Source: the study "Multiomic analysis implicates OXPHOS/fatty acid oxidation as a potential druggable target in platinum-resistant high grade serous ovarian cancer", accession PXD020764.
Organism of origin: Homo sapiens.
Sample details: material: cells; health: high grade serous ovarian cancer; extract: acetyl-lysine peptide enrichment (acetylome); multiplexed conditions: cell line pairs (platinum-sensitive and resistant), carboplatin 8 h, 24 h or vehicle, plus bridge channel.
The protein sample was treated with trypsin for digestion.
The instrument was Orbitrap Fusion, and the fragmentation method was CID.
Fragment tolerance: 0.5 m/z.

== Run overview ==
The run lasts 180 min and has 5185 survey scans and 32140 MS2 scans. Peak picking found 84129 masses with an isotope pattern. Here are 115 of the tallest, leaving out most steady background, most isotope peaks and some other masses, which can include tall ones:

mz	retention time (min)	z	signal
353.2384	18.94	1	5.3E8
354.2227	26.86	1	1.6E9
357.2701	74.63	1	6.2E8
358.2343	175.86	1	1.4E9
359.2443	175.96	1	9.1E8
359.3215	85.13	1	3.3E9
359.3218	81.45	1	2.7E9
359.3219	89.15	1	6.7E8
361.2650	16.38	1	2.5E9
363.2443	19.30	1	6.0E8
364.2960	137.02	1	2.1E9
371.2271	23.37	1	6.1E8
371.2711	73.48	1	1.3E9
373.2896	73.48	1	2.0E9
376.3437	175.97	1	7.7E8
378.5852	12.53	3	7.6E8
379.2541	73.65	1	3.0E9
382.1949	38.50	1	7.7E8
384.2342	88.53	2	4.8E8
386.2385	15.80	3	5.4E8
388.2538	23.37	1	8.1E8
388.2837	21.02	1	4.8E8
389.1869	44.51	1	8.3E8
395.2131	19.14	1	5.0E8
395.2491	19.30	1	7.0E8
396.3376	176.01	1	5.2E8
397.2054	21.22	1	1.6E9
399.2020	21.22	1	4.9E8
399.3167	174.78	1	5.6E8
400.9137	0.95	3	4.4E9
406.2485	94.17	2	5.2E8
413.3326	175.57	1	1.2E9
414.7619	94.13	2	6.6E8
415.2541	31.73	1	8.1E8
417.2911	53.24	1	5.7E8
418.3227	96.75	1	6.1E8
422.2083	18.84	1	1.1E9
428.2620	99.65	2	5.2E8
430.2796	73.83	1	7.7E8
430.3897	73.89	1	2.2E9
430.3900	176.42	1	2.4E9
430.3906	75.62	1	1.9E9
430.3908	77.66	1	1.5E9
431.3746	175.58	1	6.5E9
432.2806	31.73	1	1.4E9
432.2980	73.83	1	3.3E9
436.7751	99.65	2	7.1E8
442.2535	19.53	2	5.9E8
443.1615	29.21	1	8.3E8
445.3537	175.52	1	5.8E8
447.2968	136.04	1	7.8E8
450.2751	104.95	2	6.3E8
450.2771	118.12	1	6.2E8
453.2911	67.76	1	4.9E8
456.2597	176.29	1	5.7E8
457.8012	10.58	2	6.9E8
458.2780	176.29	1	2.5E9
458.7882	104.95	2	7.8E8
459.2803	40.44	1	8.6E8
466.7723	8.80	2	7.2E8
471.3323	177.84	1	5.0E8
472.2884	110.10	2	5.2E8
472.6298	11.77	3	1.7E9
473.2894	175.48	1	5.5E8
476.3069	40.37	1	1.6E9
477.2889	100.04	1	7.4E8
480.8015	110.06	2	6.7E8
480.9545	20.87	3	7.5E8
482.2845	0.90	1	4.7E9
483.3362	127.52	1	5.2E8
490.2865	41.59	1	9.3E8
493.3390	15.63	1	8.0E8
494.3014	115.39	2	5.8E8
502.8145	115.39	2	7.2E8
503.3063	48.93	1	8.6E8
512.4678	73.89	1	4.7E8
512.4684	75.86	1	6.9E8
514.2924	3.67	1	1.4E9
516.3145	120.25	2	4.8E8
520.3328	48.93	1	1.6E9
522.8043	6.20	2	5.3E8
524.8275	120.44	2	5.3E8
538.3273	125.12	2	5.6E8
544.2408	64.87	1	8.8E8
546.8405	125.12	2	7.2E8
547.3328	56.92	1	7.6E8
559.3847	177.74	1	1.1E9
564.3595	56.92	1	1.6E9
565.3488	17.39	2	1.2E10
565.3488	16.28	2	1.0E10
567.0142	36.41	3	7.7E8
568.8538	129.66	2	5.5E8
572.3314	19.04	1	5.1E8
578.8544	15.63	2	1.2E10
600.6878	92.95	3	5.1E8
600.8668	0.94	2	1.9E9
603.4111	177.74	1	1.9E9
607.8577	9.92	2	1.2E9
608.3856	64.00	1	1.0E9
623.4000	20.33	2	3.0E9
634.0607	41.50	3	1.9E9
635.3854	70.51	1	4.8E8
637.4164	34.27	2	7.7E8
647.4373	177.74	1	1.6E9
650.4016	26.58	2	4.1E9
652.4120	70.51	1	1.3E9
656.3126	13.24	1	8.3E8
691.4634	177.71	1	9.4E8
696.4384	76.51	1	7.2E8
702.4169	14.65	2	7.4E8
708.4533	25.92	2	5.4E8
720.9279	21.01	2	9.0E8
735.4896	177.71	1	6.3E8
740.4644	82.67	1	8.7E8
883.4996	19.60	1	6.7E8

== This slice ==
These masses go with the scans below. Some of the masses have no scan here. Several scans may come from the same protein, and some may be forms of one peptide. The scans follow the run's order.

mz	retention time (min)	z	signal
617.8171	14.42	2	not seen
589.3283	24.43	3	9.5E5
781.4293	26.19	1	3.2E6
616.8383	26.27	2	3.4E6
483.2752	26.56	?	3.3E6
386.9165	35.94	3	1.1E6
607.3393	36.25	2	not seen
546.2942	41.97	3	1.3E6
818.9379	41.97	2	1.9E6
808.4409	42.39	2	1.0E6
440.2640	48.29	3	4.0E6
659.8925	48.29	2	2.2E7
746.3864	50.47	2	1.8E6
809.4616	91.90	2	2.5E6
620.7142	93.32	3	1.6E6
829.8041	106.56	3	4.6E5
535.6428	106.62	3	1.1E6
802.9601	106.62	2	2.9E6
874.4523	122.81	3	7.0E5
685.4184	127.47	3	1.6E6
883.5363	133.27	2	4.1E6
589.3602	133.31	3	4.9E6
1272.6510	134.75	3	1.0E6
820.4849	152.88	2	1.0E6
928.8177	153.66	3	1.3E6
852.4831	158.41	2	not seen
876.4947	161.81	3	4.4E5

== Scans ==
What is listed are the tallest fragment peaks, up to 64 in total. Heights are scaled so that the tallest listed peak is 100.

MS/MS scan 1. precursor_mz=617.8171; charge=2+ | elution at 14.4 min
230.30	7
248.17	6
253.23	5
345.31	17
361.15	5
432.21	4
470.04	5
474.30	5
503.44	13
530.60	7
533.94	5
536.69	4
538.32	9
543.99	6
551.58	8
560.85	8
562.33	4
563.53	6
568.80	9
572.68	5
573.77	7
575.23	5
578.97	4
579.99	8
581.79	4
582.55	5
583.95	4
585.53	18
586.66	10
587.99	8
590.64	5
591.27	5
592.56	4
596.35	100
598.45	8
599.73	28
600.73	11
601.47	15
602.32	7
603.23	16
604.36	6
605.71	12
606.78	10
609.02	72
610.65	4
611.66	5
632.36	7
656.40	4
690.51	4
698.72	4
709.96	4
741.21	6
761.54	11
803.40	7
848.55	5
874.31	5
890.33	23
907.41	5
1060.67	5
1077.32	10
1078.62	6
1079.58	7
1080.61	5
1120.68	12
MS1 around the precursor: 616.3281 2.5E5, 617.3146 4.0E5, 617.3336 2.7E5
Interpreted peaks: 345.31 (y2 +K[+42.0106]R) | 474.30 (y3 +E) | 603.23 (y4 +E) | 803.40 (y6 +AE) | 361.15 (b1 +[+229.1629]-M) | 432.21 (b2 +A) | 503.44 (b3 +A) | 632.36 (b4 +E) | 761.54 (b5 +E) | 890.33 (b6 +E) | 1060.67 (b7 +K[+42.0106]) | 609.02 (parent-H2O^2)
Best match: [+229.1629]-MAAEEEK[+42.0106]R, probability 0.99
Source protein: Adenylosuccinate lyase (ADSL, P30566)

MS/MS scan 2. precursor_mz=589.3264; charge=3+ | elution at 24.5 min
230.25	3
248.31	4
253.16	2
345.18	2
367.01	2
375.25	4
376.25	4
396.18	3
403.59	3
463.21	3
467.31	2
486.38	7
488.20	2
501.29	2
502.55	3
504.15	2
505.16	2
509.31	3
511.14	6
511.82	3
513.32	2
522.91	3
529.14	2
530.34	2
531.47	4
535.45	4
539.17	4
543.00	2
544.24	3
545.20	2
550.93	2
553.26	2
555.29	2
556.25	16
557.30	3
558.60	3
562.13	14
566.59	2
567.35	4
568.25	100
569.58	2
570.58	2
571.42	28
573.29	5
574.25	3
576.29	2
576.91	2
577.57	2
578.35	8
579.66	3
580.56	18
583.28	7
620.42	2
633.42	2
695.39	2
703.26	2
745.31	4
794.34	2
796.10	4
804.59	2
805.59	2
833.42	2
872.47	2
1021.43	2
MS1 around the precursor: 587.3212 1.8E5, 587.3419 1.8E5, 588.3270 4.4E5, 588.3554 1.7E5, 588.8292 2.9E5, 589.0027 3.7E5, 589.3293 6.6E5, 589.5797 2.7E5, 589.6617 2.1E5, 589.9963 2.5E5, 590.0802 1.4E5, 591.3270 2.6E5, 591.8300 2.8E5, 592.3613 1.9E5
Interpreted peaks: nothing assigned
Best match: unidentified

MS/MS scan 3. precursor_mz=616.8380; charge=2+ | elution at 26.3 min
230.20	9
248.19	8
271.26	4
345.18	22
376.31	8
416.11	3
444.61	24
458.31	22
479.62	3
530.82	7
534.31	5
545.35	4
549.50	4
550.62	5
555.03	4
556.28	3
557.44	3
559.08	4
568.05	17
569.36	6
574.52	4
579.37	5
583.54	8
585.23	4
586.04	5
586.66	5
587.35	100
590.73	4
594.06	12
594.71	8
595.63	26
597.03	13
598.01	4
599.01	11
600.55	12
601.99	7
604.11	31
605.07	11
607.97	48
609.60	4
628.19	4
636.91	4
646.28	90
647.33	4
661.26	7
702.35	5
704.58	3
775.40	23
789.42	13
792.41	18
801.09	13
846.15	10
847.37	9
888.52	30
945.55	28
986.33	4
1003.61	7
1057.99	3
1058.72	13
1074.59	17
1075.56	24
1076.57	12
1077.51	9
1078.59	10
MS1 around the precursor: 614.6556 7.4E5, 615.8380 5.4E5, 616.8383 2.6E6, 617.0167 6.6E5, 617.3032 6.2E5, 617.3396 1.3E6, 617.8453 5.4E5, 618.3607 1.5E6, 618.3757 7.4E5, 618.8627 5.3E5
Interpreted peaks: 458.31 (y3 +K[+42.0106]LR) | 587.35 (y4 +E) | 702.35 (y5 +D) | 789.42 (y6 +S) | 888.52 (y7 +V) | 345.18 (b1 +[+229.1629]-D) | 646.28 (b4 +VSD) | 775.40 (b5 +E) | 945.55 (b6 +K[+42.0106]) | 271.26 (y2-NH3) | 569.36 (y4-H2O) | 607.97 (parent-H2O^2) | 647.33 (b4 iso1)
Best match: [+229.1629]-DVSDEK[+42.0106]LR, probability 0.99
Source protein: Citrate synthase, mitochondrial (CS, O75390)

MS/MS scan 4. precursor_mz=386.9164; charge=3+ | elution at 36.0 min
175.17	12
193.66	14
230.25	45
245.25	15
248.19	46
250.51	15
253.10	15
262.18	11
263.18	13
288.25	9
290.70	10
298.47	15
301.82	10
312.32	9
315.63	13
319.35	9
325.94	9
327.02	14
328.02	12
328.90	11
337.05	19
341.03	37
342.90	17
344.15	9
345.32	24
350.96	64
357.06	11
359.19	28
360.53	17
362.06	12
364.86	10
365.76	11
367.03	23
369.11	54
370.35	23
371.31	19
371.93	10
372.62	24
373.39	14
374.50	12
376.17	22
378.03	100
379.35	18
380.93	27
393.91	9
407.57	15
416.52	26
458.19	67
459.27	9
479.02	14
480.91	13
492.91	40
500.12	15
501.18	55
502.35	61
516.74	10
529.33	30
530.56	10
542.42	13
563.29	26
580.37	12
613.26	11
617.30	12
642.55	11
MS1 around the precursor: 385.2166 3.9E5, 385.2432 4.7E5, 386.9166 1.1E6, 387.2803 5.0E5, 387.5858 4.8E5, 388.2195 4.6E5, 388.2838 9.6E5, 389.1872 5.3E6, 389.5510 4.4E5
Interpreted peaks: 175.17 (y1 +R) | 345.32 (y2 +K[+42.0106]) | 458.19 (y3 +I) | 529.33 (y4 +A) | 642.55 (y5 +L) | 350.96 (b4^2) | 492.91 (b6^2 +IK[+42.0106]) | 459.27 (y3 iso1)
Best match: [+229.1629]-RMLAIK[+42.0106]R, probability 0.85
Source protein: Large ribosomal subunit protein eL42 (RPL36A, P83881) (or a close relative)

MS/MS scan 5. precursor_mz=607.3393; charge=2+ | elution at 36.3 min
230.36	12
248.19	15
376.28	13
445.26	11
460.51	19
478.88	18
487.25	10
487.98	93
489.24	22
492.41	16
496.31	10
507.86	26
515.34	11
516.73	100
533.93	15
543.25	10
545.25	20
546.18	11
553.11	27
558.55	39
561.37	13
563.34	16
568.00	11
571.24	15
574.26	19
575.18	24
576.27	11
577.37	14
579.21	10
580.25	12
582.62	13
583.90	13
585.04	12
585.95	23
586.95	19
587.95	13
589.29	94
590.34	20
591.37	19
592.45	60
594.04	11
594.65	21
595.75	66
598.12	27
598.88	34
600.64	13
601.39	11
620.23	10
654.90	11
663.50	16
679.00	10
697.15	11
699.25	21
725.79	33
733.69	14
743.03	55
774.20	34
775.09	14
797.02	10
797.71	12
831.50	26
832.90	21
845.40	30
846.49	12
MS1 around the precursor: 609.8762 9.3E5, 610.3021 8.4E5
Interpreted peaks: nothing assigned
Best match: unassigned

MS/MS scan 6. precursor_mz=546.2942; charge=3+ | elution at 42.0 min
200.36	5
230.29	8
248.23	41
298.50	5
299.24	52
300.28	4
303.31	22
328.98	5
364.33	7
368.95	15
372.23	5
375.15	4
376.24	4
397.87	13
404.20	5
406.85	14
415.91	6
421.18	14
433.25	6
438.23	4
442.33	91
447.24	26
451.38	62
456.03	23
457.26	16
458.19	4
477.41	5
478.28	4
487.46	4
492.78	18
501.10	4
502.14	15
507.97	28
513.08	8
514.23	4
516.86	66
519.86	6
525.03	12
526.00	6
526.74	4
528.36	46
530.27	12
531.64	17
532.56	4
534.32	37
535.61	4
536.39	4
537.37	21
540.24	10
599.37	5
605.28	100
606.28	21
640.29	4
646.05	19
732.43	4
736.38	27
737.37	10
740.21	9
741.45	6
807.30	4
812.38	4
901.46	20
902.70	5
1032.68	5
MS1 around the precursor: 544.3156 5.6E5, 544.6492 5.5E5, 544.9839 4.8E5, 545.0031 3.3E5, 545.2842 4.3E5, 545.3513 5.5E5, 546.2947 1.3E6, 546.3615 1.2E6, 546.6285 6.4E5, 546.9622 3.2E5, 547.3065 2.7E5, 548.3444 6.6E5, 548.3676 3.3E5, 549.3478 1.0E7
Interpreted peaks: 605.28 (y4) | 303.31 (y4^2) | 736.38 (y5 +M) | 368.95 (y5^2) | 807.30 (y6 +A) | 404.20 (y6^2) | 299.24 (y7^3 +S) | 519.86 (y9^2 +GS) | 640.29 (y11^2 +QI) | 599.37 (b3 +[+229.1629]-QQI) | 415.91 (b6^2 +GSS) | 901.46 (b7 +A) | 451.38 (b7^2) | 1032.68 (b8 +M) | 516.86 (b8^2) | 812.38 (b6-H2O) | 406.85 (b6-H2O^2) | 442.33 (b7-H2O^2) | 507.97 (b8-H2O^2 or y3) | 540.24 (parent-H2O^3) | 606.28 (y4 iso1) | 737.37 (y5 iso1)
Best match: [+229.1629]-QQIGSSAMPYK[+42.0106]R, probability 0.99
Source protein: Adenylosuccinate lyase (ADSL, P30566)

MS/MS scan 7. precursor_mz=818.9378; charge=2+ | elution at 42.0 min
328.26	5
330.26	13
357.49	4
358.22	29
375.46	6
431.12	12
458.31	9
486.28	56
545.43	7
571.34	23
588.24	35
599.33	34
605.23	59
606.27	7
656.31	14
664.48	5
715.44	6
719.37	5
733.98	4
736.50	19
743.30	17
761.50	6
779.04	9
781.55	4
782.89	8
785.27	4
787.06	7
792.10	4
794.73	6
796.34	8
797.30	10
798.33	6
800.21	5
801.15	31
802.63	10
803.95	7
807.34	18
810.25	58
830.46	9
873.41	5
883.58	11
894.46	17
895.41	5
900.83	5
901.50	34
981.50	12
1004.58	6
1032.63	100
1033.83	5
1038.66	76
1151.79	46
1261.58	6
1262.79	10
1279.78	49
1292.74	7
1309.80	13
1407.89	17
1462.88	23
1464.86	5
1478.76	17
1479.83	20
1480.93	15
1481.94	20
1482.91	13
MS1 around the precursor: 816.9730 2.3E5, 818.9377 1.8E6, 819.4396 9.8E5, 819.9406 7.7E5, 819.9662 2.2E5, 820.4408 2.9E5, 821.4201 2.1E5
Same neutral mass as scan 6, at another charge and at about the same time. The peaks in common include scan 6's b3, b7, b8, y4, y5 and y6.
Interpreted peaks: 605.23 (y4) | 736.50 (y5 +M) | 807.34 (y6 +A) | 894.46 (y7 +S) | 981.50 (y8 +S) | 1038.66 (y9 +G) | 1151.79 (y10 +I) | 1279.78 (y11 +Q) | 358.22 (b1 +[+229.1629]-Q) | 486.28 (b2 +Q) | 599.33 (b3 +I) | 656.31 (b4 +G) | 743.30 (b5 +S) | 830.46 (b6 +S) | 901.50 (b7 +A) | 1032.63 (b8 +M) | 1292.74 (b10 +PY) | 1462.88 (b11 +K[+42.0106]) | 328.26 (y2-NH3) | 719.37 (y5-NH3) | 1261.58 (y11-H2O) | 883.58 (b7-H2O) | 330.26 (a1) | 458.31 (a2) | 571.34 (a3) | 715.44 (a5) | 873.41 (a7) | 1004.58 (a8) | 810.25 (parent-H2O^2) | 606.27 (y4 iso1) | 895.41 (y7 iso1)
Best match: [+229.1629]-QQIGSSAMPYK[+42.0106]R, probability 0.99
Source protein: Adenylosuccinate lyase (ADSL, P30566)

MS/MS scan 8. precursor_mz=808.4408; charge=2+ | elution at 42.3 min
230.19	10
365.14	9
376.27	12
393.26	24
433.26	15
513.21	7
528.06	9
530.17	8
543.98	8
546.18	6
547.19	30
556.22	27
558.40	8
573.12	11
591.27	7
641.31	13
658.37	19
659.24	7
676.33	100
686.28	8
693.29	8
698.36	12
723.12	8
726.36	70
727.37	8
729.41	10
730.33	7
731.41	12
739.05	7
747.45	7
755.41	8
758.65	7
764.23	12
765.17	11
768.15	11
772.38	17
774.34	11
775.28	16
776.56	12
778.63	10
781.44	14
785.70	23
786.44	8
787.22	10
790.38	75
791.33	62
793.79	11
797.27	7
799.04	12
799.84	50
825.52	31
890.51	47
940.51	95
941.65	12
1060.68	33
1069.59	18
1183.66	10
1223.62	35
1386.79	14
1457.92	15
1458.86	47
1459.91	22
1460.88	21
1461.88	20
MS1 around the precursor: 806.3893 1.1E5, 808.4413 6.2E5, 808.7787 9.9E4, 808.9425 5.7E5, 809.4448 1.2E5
Interpreted peaks: 376.27 (y1 +K[+229.1629]) | 433.26 (y2 +G) | 547.19 (y3 +N) | 676.33 (y4 +E) | 890.51 (y6 +VD) | 1060.68 (y7 +K[+42.0106]) | 1223.62 (y8 +Y) | 393.26 (b1 +[+229.1629]-Y) | 556.22 (b2 +Y) | 726.36 (b3 +K[+42.0106]) | 825.52 (b4 +V) | 940.51 (b5 +D) | 1069.59 (b6 +E) | 1183.66 (b7 +N) | 530.17 (y3-NH3) | 658.37 (y4-H2O) | 774.34 (y5-NH3) | 365.14 (a1) | 698.36 (a3) | 799.84 (parent-H2O^2) | 727.37 (b3 iso1) | 941.65 (b5 iso1)
Best match: [+229.1629]-YYK[+42.0106]VDENGK[+229.1629], probability 0.99
Source protein: Ubiquitin-ribosomal protein eS31 fusion protein (RPS27A, P62979)

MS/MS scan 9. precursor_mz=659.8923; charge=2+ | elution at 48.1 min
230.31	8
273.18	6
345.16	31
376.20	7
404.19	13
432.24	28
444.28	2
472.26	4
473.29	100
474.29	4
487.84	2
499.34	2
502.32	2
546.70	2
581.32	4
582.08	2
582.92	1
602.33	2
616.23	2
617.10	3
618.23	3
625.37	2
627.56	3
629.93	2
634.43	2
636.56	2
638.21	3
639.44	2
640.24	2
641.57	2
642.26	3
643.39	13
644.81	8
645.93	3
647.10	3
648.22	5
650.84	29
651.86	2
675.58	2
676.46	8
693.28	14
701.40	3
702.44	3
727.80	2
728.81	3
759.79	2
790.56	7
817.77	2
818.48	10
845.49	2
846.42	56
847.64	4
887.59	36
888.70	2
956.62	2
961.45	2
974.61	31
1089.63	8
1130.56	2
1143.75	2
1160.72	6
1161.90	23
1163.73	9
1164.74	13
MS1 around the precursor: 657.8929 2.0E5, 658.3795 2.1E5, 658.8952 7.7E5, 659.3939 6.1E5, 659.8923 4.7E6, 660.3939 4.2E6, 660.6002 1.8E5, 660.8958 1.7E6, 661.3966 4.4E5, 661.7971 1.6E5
Interpreted peaks: 376.20 (y1 +K[+229.1629]) | 473.29 (y2 +P) | 643.39 (y3 +K[+42.0106]) | 790.56 (y4 +F) | 887.59 (y5 +P) | 444.28 (y5^2) | 974.61 (y6 +S) | 487.84 (y6^2) | 345.16 (b1 +[+229.1629]-D) | 432.24 (b2 +S) | 676.46 (b4 +PF) | 846.42 (b5 +K[+42.0106]) | 625.37 (y3-H2O) | 956.62 (y6-H2O) | 404.19 (a2) | 818.48 (a5) | 650.84 (parent-H2O^2) | 474.29 (y2 iso1) | 888.70 (y5 iso1)
Best match: [+229.1629]-DSPFK[+42.0106]PK[+229.1629], probability 0.99
Source protein: Retinoblastoma-binding protein 5 (RBBP5, Q15291)

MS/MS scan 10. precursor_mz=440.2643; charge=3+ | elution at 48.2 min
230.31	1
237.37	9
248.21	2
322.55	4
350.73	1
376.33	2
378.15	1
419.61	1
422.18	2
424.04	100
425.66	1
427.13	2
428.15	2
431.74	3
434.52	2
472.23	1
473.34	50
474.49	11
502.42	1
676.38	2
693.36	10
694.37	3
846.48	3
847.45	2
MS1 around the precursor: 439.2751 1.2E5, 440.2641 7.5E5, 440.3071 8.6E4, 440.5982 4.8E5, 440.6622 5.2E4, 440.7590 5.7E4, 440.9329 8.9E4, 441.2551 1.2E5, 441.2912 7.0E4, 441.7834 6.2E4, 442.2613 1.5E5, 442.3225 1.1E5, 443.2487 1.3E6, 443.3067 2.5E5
The same neutral mass as scan 9, in a different charge state and at about the same time. The peaks in common include that scan's b4, b5, y1 and y2.
Interpreted peaks: 376.33 (y1 +K[+229.1629]) | 473.34 (y2 +P) | 237.37 (y2^2) | 322.55 (y3^2 +K[+42.0106]) | 676.38 (b4) | 846.48 (b5 +K[+42.0106]) | 424.04 (b5^2) | 474.49 (y2 iso1) | 847.45 (b5 iso1)
Best match: [+229.1629]-DSPFK[+42.0106]PK[+229.1629], probability 0.80
Source protein: Retinoblastoma-binding protein 5 (RBBP5, Q15291), if the peptide is right

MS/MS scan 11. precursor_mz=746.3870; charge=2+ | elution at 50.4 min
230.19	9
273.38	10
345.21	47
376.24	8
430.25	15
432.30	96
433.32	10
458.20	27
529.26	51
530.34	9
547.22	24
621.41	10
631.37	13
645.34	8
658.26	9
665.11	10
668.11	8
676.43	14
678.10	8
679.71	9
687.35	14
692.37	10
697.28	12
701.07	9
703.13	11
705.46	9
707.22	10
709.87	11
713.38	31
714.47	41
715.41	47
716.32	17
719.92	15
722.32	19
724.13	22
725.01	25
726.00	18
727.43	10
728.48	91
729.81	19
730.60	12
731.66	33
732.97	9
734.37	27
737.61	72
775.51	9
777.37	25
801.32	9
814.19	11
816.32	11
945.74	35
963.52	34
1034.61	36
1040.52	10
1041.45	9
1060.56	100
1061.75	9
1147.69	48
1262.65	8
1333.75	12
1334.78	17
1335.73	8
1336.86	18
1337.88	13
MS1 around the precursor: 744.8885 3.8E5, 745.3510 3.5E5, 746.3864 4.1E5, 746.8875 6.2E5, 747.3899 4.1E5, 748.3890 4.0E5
Interpreted peaks: 432.30 (y3 +SK[+42.0106]R) | 547.22 (y4 +D) | 676.43 (y5 +E) | 777.37 (y6 +T) | 963.52 (y7 +W) | 1034.61 (y8 +A) | 1147.69 (y9 +I) | 458.20 (b2 +[+229.1629]-DI) | 529.26 (b3 +A) | 715.41 (b4 +W) | 816.32 (b5 +T) | 945.74 (b6 +E) | 1060.56 (b7 +D) | 658.26 (y5-H2O) | 697.28 (b4-H2O) | 430.25 (a2) | 687.35 (a4) | 345.21 (y2 or b1) | 737.61 (parent-H2O^2) | 433.32 (y3 iso1) | 530.34 (b3 iso1) | 716.32 (b4 iso1) | 1061.75 (b7 iso1)
Best match: [+229.1629]-DIAWTEDSK[+42.0106]R, probability 0.99
Source protein: WD repeat-containing protein 1 (WDR1, O75083)

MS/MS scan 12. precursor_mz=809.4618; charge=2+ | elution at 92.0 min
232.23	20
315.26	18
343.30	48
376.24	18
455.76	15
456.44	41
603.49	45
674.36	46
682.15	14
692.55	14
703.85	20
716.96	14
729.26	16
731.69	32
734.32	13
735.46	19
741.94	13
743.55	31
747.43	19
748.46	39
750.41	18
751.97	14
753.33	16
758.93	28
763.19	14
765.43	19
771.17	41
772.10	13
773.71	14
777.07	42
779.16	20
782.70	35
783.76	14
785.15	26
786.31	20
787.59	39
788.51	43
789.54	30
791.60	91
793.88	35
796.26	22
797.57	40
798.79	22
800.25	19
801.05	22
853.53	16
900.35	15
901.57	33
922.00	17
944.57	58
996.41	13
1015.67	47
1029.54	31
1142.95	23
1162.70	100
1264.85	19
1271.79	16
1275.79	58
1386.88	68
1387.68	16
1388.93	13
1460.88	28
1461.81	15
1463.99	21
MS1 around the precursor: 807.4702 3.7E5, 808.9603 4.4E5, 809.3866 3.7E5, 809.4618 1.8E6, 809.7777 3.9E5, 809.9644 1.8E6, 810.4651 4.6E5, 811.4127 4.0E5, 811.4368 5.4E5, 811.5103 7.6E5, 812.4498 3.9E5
Interpreted peaks: 232.23 (y2 +GR) | 944.57 (y8) | 1015.67 (y9 +A) | 1162.70 (y10 +F) | 1275.79 (y11 +I) | 343.30 (b1 +[+229.1629]-L) | 456.44 (b2 +I) | 603.49 (b3 +F) | 731.69 (b5 +AG) | 901.57 (b6 +K[+42.0106]) | 1271.79 (b9 +QLE) | 1386.88 (b10 +D) | 315.26 (a1)
Best match: [+229.1629]-LIFAGK[+42.0106]QLEDGR, probability 0.99
Source protein: Ubiquitin-ribosomal protein eS31 fusion protein (RPS27A, P62979) (or a close relative)

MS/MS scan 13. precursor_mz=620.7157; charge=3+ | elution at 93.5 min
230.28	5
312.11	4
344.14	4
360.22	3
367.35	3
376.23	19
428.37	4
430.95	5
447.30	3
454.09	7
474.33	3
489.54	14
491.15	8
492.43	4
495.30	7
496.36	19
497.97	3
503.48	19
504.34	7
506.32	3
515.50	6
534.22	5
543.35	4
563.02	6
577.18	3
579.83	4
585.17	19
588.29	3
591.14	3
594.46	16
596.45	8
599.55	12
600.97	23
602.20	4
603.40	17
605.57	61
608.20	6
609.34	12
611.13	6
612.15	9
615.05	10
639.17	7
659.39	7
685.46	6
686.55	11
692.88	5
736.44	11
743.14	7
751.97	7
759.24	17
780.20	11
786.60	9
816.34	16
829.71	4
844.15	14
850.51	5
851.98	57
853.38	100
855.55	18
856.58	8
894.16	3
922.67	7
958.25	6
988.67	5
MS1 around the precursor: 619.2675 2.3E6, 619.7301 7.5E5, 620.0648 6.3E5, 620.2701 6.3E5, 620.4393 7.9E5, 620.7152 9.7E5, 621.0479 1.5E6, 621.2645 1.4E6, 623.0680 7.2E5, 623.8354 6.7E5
Interpreted peaks: 376.23 (y1 +K[+229.1629]) | 659.39 (y3 +K[+42.0106]L) | 855.55 (y5 +PV) | 428.37 (y5^2) | 563.02 (y7^2 +IR) | 685.46 (y9^2 +MN) | 759.24 (y10^2 +F) | 344.14 (b1 +[+229.1629]-N) | 491.15 (b2 +F) | 736.44 (b4 +MN) | 503.48 (b6^2 +IR) | 686.55 (b9^2 +PVK[+42.0106]) | 743.14 (b10^2 +L) | 615.05 (parent-H2O^3) | 856.58 (y5 iso1)
Best match: [+229.1629]-NFMNIRPVK[+42.0106]LK[+229.1629], probability 0.99
Source protein: 2'-5'-oligoadenylate synthase 3 (OAS3, Q9Y6K5)

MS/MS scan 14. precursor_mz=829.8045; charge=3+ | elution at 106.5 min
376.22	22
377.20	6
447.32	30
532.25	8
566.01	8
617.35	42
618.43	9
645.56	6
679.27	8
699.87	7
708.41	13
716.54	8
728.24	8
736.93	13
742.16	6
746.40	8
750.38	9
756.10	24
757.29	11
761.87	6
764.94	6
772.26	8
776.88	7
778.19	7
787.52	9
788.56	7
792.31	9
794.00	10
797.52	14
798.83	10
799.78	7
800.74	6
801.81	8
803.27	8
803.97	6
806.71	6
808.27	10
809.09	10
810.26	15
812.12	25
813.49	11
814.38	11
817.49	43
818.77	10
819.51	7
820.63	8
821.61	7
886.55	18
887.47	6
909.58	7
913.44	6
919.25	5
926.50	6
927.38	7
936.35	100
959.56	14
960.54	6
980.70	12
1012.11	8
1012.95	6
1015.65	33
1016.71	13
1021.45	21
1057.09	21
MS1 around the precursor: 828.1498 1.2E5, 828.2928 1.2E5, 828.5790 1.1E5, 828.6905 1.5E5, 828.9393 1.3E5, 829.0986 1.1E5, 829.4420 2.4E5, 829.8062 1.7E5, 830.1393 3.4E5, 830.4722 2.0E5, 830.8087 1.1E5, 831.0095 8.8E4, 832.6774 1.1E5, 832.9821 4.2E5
Interpreted peaks: 376.22 (y1 +K[+229.1629]) | 447.32 (y2 +A) | 617.35 (y3 +K[+42.0106]) | 716.54 (y4 +V) | 959.56 (y6 +EN) | 736.93 (y11^2) | 787.52 (b5) | 886.55 (b6 +V) | 1015.65 (b7 +E) | 708.41 (b11^2) | 764.94 (b12^2 +I) | 936.35 (b15^2 +ENV) | 813.49 (y5-NH3) | 756.10 (b12-H2O^2) | 377.20 (y1 iso1) | 618.43 (y3 iso1) | 887.47 (b6 iso1) | 960.54 (y6 iso1) | 1016.71 (b7 iso1)
Best match: [+229.1629]-TITLEVEPSDTIENVK[+42.0106]AK[+229.1629], probability 0.90
Source protein: Ubiquitin-ribosomal protein eS31 fusion protein (RPS27A, P62979) (or a close relative)

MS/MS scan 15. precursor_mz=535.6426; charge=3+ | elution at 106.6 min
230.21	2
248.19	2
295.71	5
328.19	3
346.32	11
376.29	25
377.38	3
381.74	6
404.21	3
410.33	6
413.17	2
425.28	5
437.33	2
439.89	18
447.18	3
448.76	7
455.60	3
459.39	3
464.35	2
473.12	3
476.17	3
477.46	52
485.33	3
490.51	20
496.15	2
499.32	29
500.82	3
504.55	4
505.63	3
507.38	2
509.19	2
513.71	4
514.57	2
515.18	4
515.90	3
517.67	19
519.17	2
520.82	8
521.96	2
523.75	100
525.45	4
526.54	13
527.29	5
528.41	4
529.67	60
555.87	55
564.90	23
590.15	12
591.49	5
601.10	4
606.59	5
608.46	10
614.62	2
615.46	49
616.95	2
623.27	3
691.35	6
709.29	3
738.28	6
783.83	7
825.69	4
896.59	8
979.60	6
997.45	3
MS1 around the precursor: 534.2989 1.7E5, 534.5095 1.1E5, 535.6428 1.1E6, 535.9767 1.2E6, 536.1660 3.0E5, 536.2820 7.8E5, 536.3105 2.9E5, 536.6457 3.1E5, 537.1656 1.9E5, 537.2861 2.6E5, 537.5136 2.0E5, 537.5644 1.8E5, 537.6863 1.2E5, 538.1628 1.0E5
Interpreted peaks: 376.29 (y1 +K[+229.1629]) | 477.46 (y2 +T) | 608.46 (y3 +M) | 825.69 (b5) | 896.59 (b6 +A) | 615.46 (b9^2 +TMT) | 459.39 (y2-H2O) | 439.89 (b6-H2O^2) | 490.51 (b7-H2O^2) | 529.67 (parent-H2O^3) | 377.38 (y1 iso1)
Best match: [+229.1629]-TFLFSATMTK[+229.1629], probability 0.99
Source protein: Probable ATP-dependent RNA helicase DDX47 (DDX47, Q9H0S4)

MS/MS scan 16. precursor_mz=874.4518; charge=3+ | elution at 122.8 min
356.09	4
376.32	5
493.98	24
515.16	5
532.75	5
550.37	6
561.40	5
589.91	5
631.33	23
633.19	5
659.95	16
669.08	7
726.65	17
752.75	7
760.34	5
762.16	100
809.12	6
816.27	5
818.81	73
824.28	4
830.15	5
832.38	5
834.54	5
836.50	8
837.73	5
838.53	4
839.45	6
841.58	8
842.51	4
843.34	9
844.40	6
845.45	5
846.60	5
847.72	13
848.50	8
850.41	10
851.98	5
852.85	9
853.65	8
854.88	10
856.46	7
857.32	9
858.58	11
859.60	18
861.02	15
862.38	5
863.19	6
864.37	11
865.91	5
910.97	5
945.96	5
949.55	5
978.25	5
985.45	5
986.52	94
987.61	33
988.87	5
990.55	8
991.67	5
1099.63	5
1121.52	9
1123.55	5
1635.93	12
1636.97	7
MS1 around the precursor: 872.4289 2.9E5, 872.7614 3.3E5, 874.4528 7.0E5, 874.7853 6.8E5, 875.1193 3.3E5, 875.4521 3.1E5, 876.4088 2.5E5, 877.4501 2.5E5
Interpreted peaks: 376.32 (y1 +K[+229.1629]) | 631.33 (y4 +PSA) | 760.34 (y5 +E) | 986.52 (y7 +PE) | 493.98 (y7^2) | 1099.63 (y8 +L) | 550.37 (y8^2) | 859.60 (b6) | 990.55 (b7 +M) | 1121.52 (b8 +M) | 669.08 (b11^2 +GSA) | 726.65 (b12^2 +D) | 762.16 (b13^2 +A) | 1635.93 (b14 +L) | 818.81 (b14^2) | 1123.55 (b20^2) | 515.16 (b3-NH3) | 841.58 (b6-H2O) | 659.95 (b11-H2O^2) | 987.61 (y7 iso1) | 991.67 (b7 iso1) | 1636.97 (b14 iso1)
Best match: [+229.1629]-NGMTLLMMGSADALPEEPSAK[+229.1629], probability 0.99
Source protein: Ubiquitin carboxyl-terminal hydrolase 14 (USP14, P54578)

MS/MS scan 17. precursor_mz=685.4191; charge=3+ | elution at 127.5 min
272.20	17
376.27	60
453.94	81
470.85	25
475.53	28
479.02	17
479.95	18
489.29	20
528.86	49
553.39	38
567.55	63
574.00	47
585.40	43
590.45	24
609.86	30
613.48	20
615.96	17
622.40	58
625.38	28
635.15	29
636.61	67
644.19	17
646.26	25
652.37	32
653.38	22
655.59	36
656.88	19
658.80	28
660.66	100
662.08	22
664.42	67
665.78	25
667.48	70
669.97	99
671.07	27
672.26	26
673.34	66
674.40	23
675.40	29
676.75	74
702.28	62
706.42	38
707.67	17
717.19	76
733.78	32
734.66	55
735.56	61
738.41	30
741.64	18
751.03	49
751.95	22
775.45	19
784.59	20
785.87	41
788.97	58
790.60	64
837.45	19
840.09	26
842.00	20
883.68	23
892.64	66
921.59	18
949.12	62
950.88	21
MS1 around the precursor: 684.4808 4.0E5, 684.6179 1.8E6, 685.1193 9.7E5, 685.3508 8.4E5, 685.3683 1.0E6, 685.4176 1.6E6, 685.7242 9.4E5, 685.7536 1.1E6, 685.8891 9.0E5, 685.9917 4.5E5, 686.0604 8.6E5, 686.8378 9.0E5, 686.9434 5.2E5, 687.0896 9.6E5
Interpreted peaks: 376.27 (y1 +K[+229.1629]) | 475.53 (y2 +V) | 622.40 (y3 +F) | 735.56 (y4 +I) | 921.59 (y5 +W) | 453.94 (b4^2) | 567.55 (b6^2 +VQ) | 660.66 (b7^2 +W) | 717.19 (b8^2 +I) | 790.60 (b9^2 +F) | 840.09 (b10^2 +V)
Best match: [+229.1629]-GK[+229.1629]FDVQWIFVK[+229.1629], probability 0.99
Source protein: YTH domain-containing family protein 1 (YTHDF1, Q9BYJ9)

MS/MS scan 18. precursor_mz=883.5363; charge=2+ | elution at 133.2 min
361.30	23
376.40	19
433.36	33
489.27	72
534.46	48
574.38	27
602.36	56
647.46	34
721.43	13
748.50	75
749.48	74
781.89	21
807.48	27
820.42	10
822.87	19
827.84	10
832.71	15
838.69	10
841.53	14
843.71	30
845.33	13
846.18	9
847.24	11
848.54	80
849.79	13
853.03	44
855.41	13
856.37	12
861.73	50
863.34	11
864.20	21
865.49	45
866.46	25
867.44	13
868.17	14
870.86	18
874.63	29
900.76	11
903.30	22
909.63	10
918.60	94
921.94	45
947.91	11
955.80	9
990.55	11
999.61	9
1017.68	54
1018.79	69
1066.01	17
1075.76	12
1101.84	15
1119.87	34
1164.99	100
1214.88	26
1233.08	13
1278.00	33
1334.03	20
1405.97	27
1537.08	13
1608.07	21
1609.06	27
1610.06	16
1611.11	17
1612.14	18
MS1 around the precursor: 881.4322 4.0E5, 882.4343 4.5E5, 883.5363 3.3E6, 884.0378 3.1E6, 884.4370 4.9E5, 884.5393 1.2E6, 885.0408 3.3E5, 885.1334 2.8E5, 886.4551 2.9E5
Interpreted peaks: 376.40 (y1 +K[+229.1629]) | 433.36 (y2 +G) | 534.46 (y3 +T) | 647.46 (y4 +L) | 748.50 (y5 +T) | 918.60 (y6 +K[+42.0106]) | 1017.68 (y7 +V) | 1278.00 (y9 +IF) | 1405.97 (y10 +Q) | 361.30 (b1 +[+229.1629]-M) | 489.27 (b2 +Q) | 602.36 (b3 +I) | 848.54 (b5 +FV) | 1018.79 (b6 +K[+42.0106]) | 574.38 (a3) | 721.43 (a4) | 874.63 (parent-H2O^2)
Best match: [+229.1629]-MQIFVK[+42.0106]TLTGK[+229.1629], probability 0.99
Source protein: Ubiquitin-ribosomal protein eS31 fusion protein (RPS27A, P62979) (or a close relative)

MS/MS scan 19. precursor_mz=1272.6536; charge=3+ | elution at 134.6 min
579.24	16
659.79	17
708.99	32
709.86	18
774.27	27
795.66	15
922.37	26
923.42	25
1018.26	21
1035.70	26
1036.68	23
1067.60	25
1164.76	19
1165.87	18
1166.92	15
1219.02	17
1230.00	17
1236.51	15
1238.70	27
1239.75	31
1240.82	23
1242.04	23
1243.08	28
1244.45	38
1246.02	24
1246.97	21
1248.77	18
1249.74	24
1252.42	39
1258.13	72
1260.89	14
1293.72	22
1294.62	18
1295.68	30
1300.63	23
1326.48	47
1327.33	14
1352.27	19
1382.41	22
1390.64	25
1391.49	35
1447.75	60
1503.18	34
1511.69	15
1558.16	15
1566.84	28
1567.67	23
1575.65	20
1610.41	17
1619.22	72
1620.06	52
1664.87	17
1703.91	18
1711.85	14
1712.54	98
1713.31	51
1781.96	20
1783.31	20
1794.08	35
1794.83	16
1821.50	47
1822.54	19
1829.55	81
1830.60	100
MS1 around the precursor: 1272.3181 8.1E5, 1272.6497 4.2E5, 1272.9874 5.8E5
Interpreted peaks: nothing assigned
Best match: no reliable match

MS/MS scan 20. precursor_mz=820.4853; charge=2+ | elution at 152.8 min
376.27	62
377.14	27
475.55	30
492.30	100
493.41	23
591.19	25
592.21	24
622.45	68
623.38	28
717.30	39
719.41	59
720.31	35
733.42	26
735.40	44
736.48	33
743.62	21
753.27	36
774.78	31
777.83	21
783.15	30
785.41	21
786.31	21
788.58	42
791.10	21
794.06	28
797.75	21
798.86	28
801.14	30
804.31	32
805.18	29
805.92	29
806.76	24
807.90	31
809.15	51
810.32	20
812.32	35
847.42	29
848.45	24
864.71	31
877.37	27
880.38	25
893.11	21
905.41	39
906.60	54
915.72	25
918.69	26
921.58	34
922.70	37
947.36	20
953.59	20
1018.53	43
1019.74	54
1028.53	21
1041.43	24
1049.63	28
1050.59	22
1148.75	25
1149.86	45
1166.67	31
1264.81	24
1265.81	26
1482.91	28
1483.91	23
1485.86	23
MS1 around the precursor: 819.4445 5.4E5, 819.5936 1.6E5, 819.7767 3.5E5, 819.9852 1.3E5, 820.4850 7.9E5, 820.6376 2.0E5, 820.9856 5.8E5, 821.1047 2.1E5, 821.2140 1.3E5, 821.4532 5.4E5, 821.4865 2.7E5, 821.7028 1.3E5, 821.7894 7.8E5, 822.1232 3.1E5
Against scan 17, this peptide measures about 414.28 Da lighter. The peaks in common include scan 17's y1, y3, y4 and y5.
Interpreted peaks: 376.27 (y1 +K[+229.1629]) | 622.45 (y3 +FV) | 735.40 (y4 +I) | 921.58 (y5 +W) | 1049.63 (y6 +Q) | 1148.75 (y7 +V) | 492.30 (b2 +[+229.1629]-FD) | 591.19 (b3 +V) | 719.41 (b4 +Q) | 905.41 (b5 +W) | 1018.53 (b6 +I) | 1264.81 (b8 +FV) | 493.41 (b2 iso1) | 623.38 (y3 iso1) | 720.31 (b4 iso1) | 1050.59 (y6 iso1)
Best match: [+229.1629]-FDVQWIFVK[+229.1629], probability 0.99
Source protein: YTH domain-containing family protein 1 (YTHDF1, Q9BYJ9)

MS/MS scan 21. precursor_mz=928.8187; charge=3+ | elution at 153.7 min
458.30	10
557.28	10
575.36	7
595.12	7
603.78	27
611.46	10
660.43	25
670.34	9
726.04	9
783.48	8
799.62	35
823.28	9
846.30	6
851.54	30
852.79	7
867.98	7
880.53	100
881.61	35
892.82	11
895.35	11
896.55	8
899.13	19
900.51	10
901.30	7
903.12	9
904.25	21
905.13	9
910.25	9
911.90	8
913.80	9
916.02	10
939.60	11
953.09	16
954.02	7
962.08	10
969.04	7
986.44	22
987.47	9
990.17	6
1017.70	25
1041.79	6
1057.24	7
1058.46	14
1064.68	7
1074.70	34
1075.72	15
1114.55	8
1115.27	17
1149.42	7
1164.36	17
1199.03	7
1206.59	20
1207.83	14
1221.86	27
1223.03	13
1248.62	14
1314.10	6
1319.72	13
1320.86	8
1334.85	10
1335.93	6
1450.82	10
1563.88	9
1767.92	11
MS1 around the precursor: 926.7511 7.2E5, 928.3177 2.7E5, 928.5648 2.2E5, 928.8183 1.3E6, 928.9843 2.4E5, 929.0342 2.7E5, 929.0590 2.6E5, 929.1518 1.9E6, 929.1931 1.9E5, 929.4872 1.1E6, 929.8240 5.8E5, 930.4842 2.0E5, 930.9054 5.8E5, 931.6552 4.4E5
Interpreted peaks: 458.30 (y4) | 557.28 (y5 +V) | 670.34 (y6 +L) | 783.48 (y7 +L) | 880.53 (y8 +P) | 1017.70 (y9 +H) | 1074.70 (y10 +G) | 1221.86 (y11 +F) | 611.46 (y11^2) | 1334.85 (y12 +L) | 900.51 (y16^2) | 986.44 (b6) | 1149.42 (b7 +Y) | 575.36 (b7^2) | 1206.59 (b8 +G) | 603.78 (b8^2) | 1319.72 (b9 +L) | 660.43 (b9^2) | 1450.82 (b10 +M) | 726.04 (b10^2) | 1563.88 (b11 +L) | 1767.92 (b13 +FG) | 953.09 (b14^2 +H) | 1058.46 (b16^2 +PL) | 1114.55 (b17^2 +L) | 1164.36 (b18^2 +V) | 881.61 (y8 iso1) | 987.47 (b6 iso1) | 1075.72 (y10 iso1) | 1223.03 (y11 iso1) | 1320.86 (b9 iso1) | 1335.93 (y12 iso1)
Best match: [+229.1629]-DYNNSYYGLMLFGHPLLVSVPR, probability 0.99
Source protein: Ubiquitin carboxyl-terminal hydrolase 11 (USP11, P51784)

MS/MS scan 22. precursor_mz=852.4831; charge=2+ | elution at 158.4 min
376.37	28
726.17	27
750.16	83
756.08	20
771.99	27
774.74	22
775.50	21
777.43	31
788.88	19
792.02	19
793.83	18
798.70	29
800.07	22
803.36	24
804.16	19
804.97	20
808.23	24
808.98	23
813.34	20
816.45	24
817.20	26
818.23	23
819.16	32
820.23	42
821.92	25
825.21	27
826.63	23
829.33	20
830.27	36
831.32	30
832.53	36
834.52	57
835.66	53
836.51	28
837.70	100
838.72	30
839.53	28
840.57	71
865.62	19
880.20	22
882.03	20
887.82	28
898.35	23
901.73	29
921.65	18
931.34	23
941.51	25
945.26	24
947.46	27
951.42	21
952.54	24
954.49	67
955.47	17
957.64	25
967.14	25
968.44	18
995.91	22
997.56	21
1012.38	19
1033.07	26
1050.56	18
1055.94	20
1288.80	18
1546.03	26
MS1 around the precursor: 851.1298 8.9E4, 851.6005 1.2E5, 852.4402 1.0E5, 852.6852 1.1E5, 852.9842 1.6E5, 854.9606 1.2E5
Interpreted peaks: 376.37 (y1 +K[+229.1629]) | 750.16 (y5) | 865.62 (y6 +D) | 1288.80 (y9 +FYI) | 726.17 (b3 +[+229.1629]-WFY) | 954.49 (b5 +ID) | 955.47 (b5 iso1)
Best match: [+229.1629]-WFYIDFGGLK[+229.1629], probability 0.45
Source protein: Electrogenic aspartate/glutamate antiporter SLC25A12, mitochondrial (SLC25A12, O75746), if the peptide is right

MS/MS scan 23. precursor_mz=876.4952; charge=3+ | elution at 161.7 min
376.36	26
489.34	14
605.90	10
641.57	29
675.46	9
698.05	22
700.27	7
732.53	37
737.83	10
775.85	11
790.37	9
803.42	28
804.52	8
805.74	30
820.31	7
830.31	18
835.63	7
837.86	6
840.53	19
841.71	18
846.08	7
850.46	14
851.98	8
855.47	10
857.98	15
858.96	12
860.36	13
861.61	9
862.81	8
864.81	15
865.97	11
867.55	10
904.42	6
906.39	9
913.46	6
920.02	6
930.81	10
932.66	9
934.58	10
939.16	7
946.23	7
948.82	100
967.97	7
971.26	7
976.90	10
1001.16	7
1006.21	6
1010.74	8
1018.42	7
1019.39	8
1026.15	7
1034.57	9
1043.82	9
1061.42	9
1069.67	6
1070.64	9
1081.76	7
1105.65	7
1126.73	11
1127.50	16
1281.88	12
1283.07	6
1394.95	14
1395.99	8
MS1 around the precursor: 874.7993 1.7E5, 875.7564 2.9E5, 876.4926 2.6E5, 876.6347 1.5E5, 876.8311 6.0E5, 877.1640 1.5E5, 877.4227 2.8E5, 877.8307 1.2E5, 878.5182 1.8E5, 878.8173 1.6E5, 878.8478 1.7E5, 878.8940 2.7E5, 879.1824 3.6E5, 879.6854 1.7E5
Interpreted peaks: 376.36 (y1 +K[+229.1629]) | 489.34 (y2 +L) | 675.46 (y4 +GE) | 732.53 (y5 +G) | 803.42 (y6 +A) | 1105.65 (y9 +SSQ) | 835.63 (b5) | 934.58 (b6 +V) | 1281.88 (b9 +YLA) | 641.57 (b9^2) | 1394.95 (b10 +I) | 698.05 (b10^2) | 805.74 (b12^2 +QS) | 948.82 (b15^2 +SQA) | 1126.73 (b19^2) | 1061.42 (b18-H2O^2) | 1069.67 (a7) | 804.52 (y6 iso1) | 1283.07 (b9 iso1) | 1395.99 (b10 iso1)
Best match: [+229.1629]-IIEYSVYLAIQSSQAGGELK[+229.1629], probability 0.99
Source protein: Host cell factor 1 (HCFC1, P51610)

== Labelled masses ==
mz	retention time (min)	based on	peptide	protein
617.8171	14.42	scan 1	[+229.1629]-MAAEEEK[+42.0106]R	ADSL
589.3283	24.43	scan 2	unknown	-
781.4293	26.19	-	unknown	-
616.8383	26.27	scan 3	[+229.1629]-DVSDEK[+42.0106]LR	CS
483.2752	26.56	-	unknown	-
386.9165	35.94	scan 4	[+229.1629]-RMLAIK[+42.0106]R	RPL36A (or a close relative)
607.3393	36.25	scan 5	unknown	-
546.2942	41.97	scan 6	[+229.1629]-QQIGSSAMPYK[+42.0106]R	ADSL
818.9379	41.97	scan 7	[+229.1629]-QQIGSSAMPYK[+42.0106]R	ADSL
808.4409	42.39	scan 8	[+229.1629]-YYK[+42.0106]VDENGK[+229.1629]	RPS27A
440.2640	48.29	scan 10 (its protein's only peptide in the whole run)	[+229.1629]-DSPFK[+42.0106]PK[+229.1629] (uncertain)	RBBP5, if the peptide is right (rests on one peptide)
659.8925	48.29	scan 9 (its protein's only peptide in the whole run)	[+229.1629]-DSPFK[+42.0106]PK[+229.1629]	RBBP5 (rests on one peptide)
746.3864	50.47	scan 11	[+229.1629]-DIAWTEDSK[+42.0106]R	WDR1
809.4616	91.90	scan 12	[+229.1629]-LIFAGK[+42.0106]QLEDGR	RPS27A (or a close relative)
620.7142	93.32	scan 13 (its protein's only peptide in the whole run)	[+229.1629]-NFMNIRPVK[+42.0106]LK[+229.1629]	OAS3 (rests on one peptide)
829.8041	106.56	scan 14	[+229.1629]-TITLEVEPSDTIENVK[+42.0106]AK[+229.1629]	RPS27A (or a close relative)
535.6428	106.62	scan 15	[+229.1629]-TFLFSATMTK[+229.1629]	DDX47
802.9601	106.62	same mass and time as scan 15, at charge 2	[+229.1629]-TFLFSATMTK[+229.1629]	DDX47
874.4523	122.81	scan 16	[+229.1629]-NGMTLLMMGSADALPEEPSAK[+229.1629]	USP14
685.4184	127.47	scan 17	[+229.1629]-GK[+229.1629]FDVQWIFVK[+229.1629]	YTHDF1
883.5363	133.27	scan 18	[+229.1629]-MQIFVK[+42.0106]TLTGK[+229.1629]	RPS27A (or a close relative)
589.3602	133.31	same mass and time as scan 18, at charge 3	[+229.1629]-MQIFVK[+42.0106]TLTGK[+229.1629]	RPS27A (or a close relative)
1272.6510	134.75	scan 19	unknown	-
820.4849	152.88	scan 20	[+229.1629]-FDVQWIFVK[+229.1629]	YTHDF1
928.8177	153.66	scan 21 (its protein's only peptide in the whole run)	[+229.1629]-DYNNSYYGLMLFGHPLLVSVPR	USP11 (rests on one peptide)
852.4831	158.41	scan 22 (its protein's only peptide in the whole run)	[+229.1629]-WFYIDFGGLK[+229.1629] (only a guess)	SLC25A12, if the peptide is right (rests on one peptide)
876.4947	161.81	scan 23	[+229.1629]-IIEYSVYLAIQSSQAGGELK[+229.1629]	HCFC1

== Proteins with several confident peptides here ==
- Scans 1, 6 and 7: 2 peptides of Adenylosuccinate lyase (ADSL, P30566). These scans cover residues 76-83 and 285-296 of its 484 residues.
- Scans 8, 12, 14 and 18: 4 peptides of Ubiquitin-ribosomal protein eS31 fusion protein (RPS27A, P62979). These scans cover residues 1-29, 43-54 and 105-113 of its 156 residues. 3 of the peptides could also come from a close relative.
- Scans 17 and 20: 2 peptides of YTH domain-containing family protein 1 (YTHDF1, Q9BYJ9). These scans cover residues 472-482 of its 559 residues.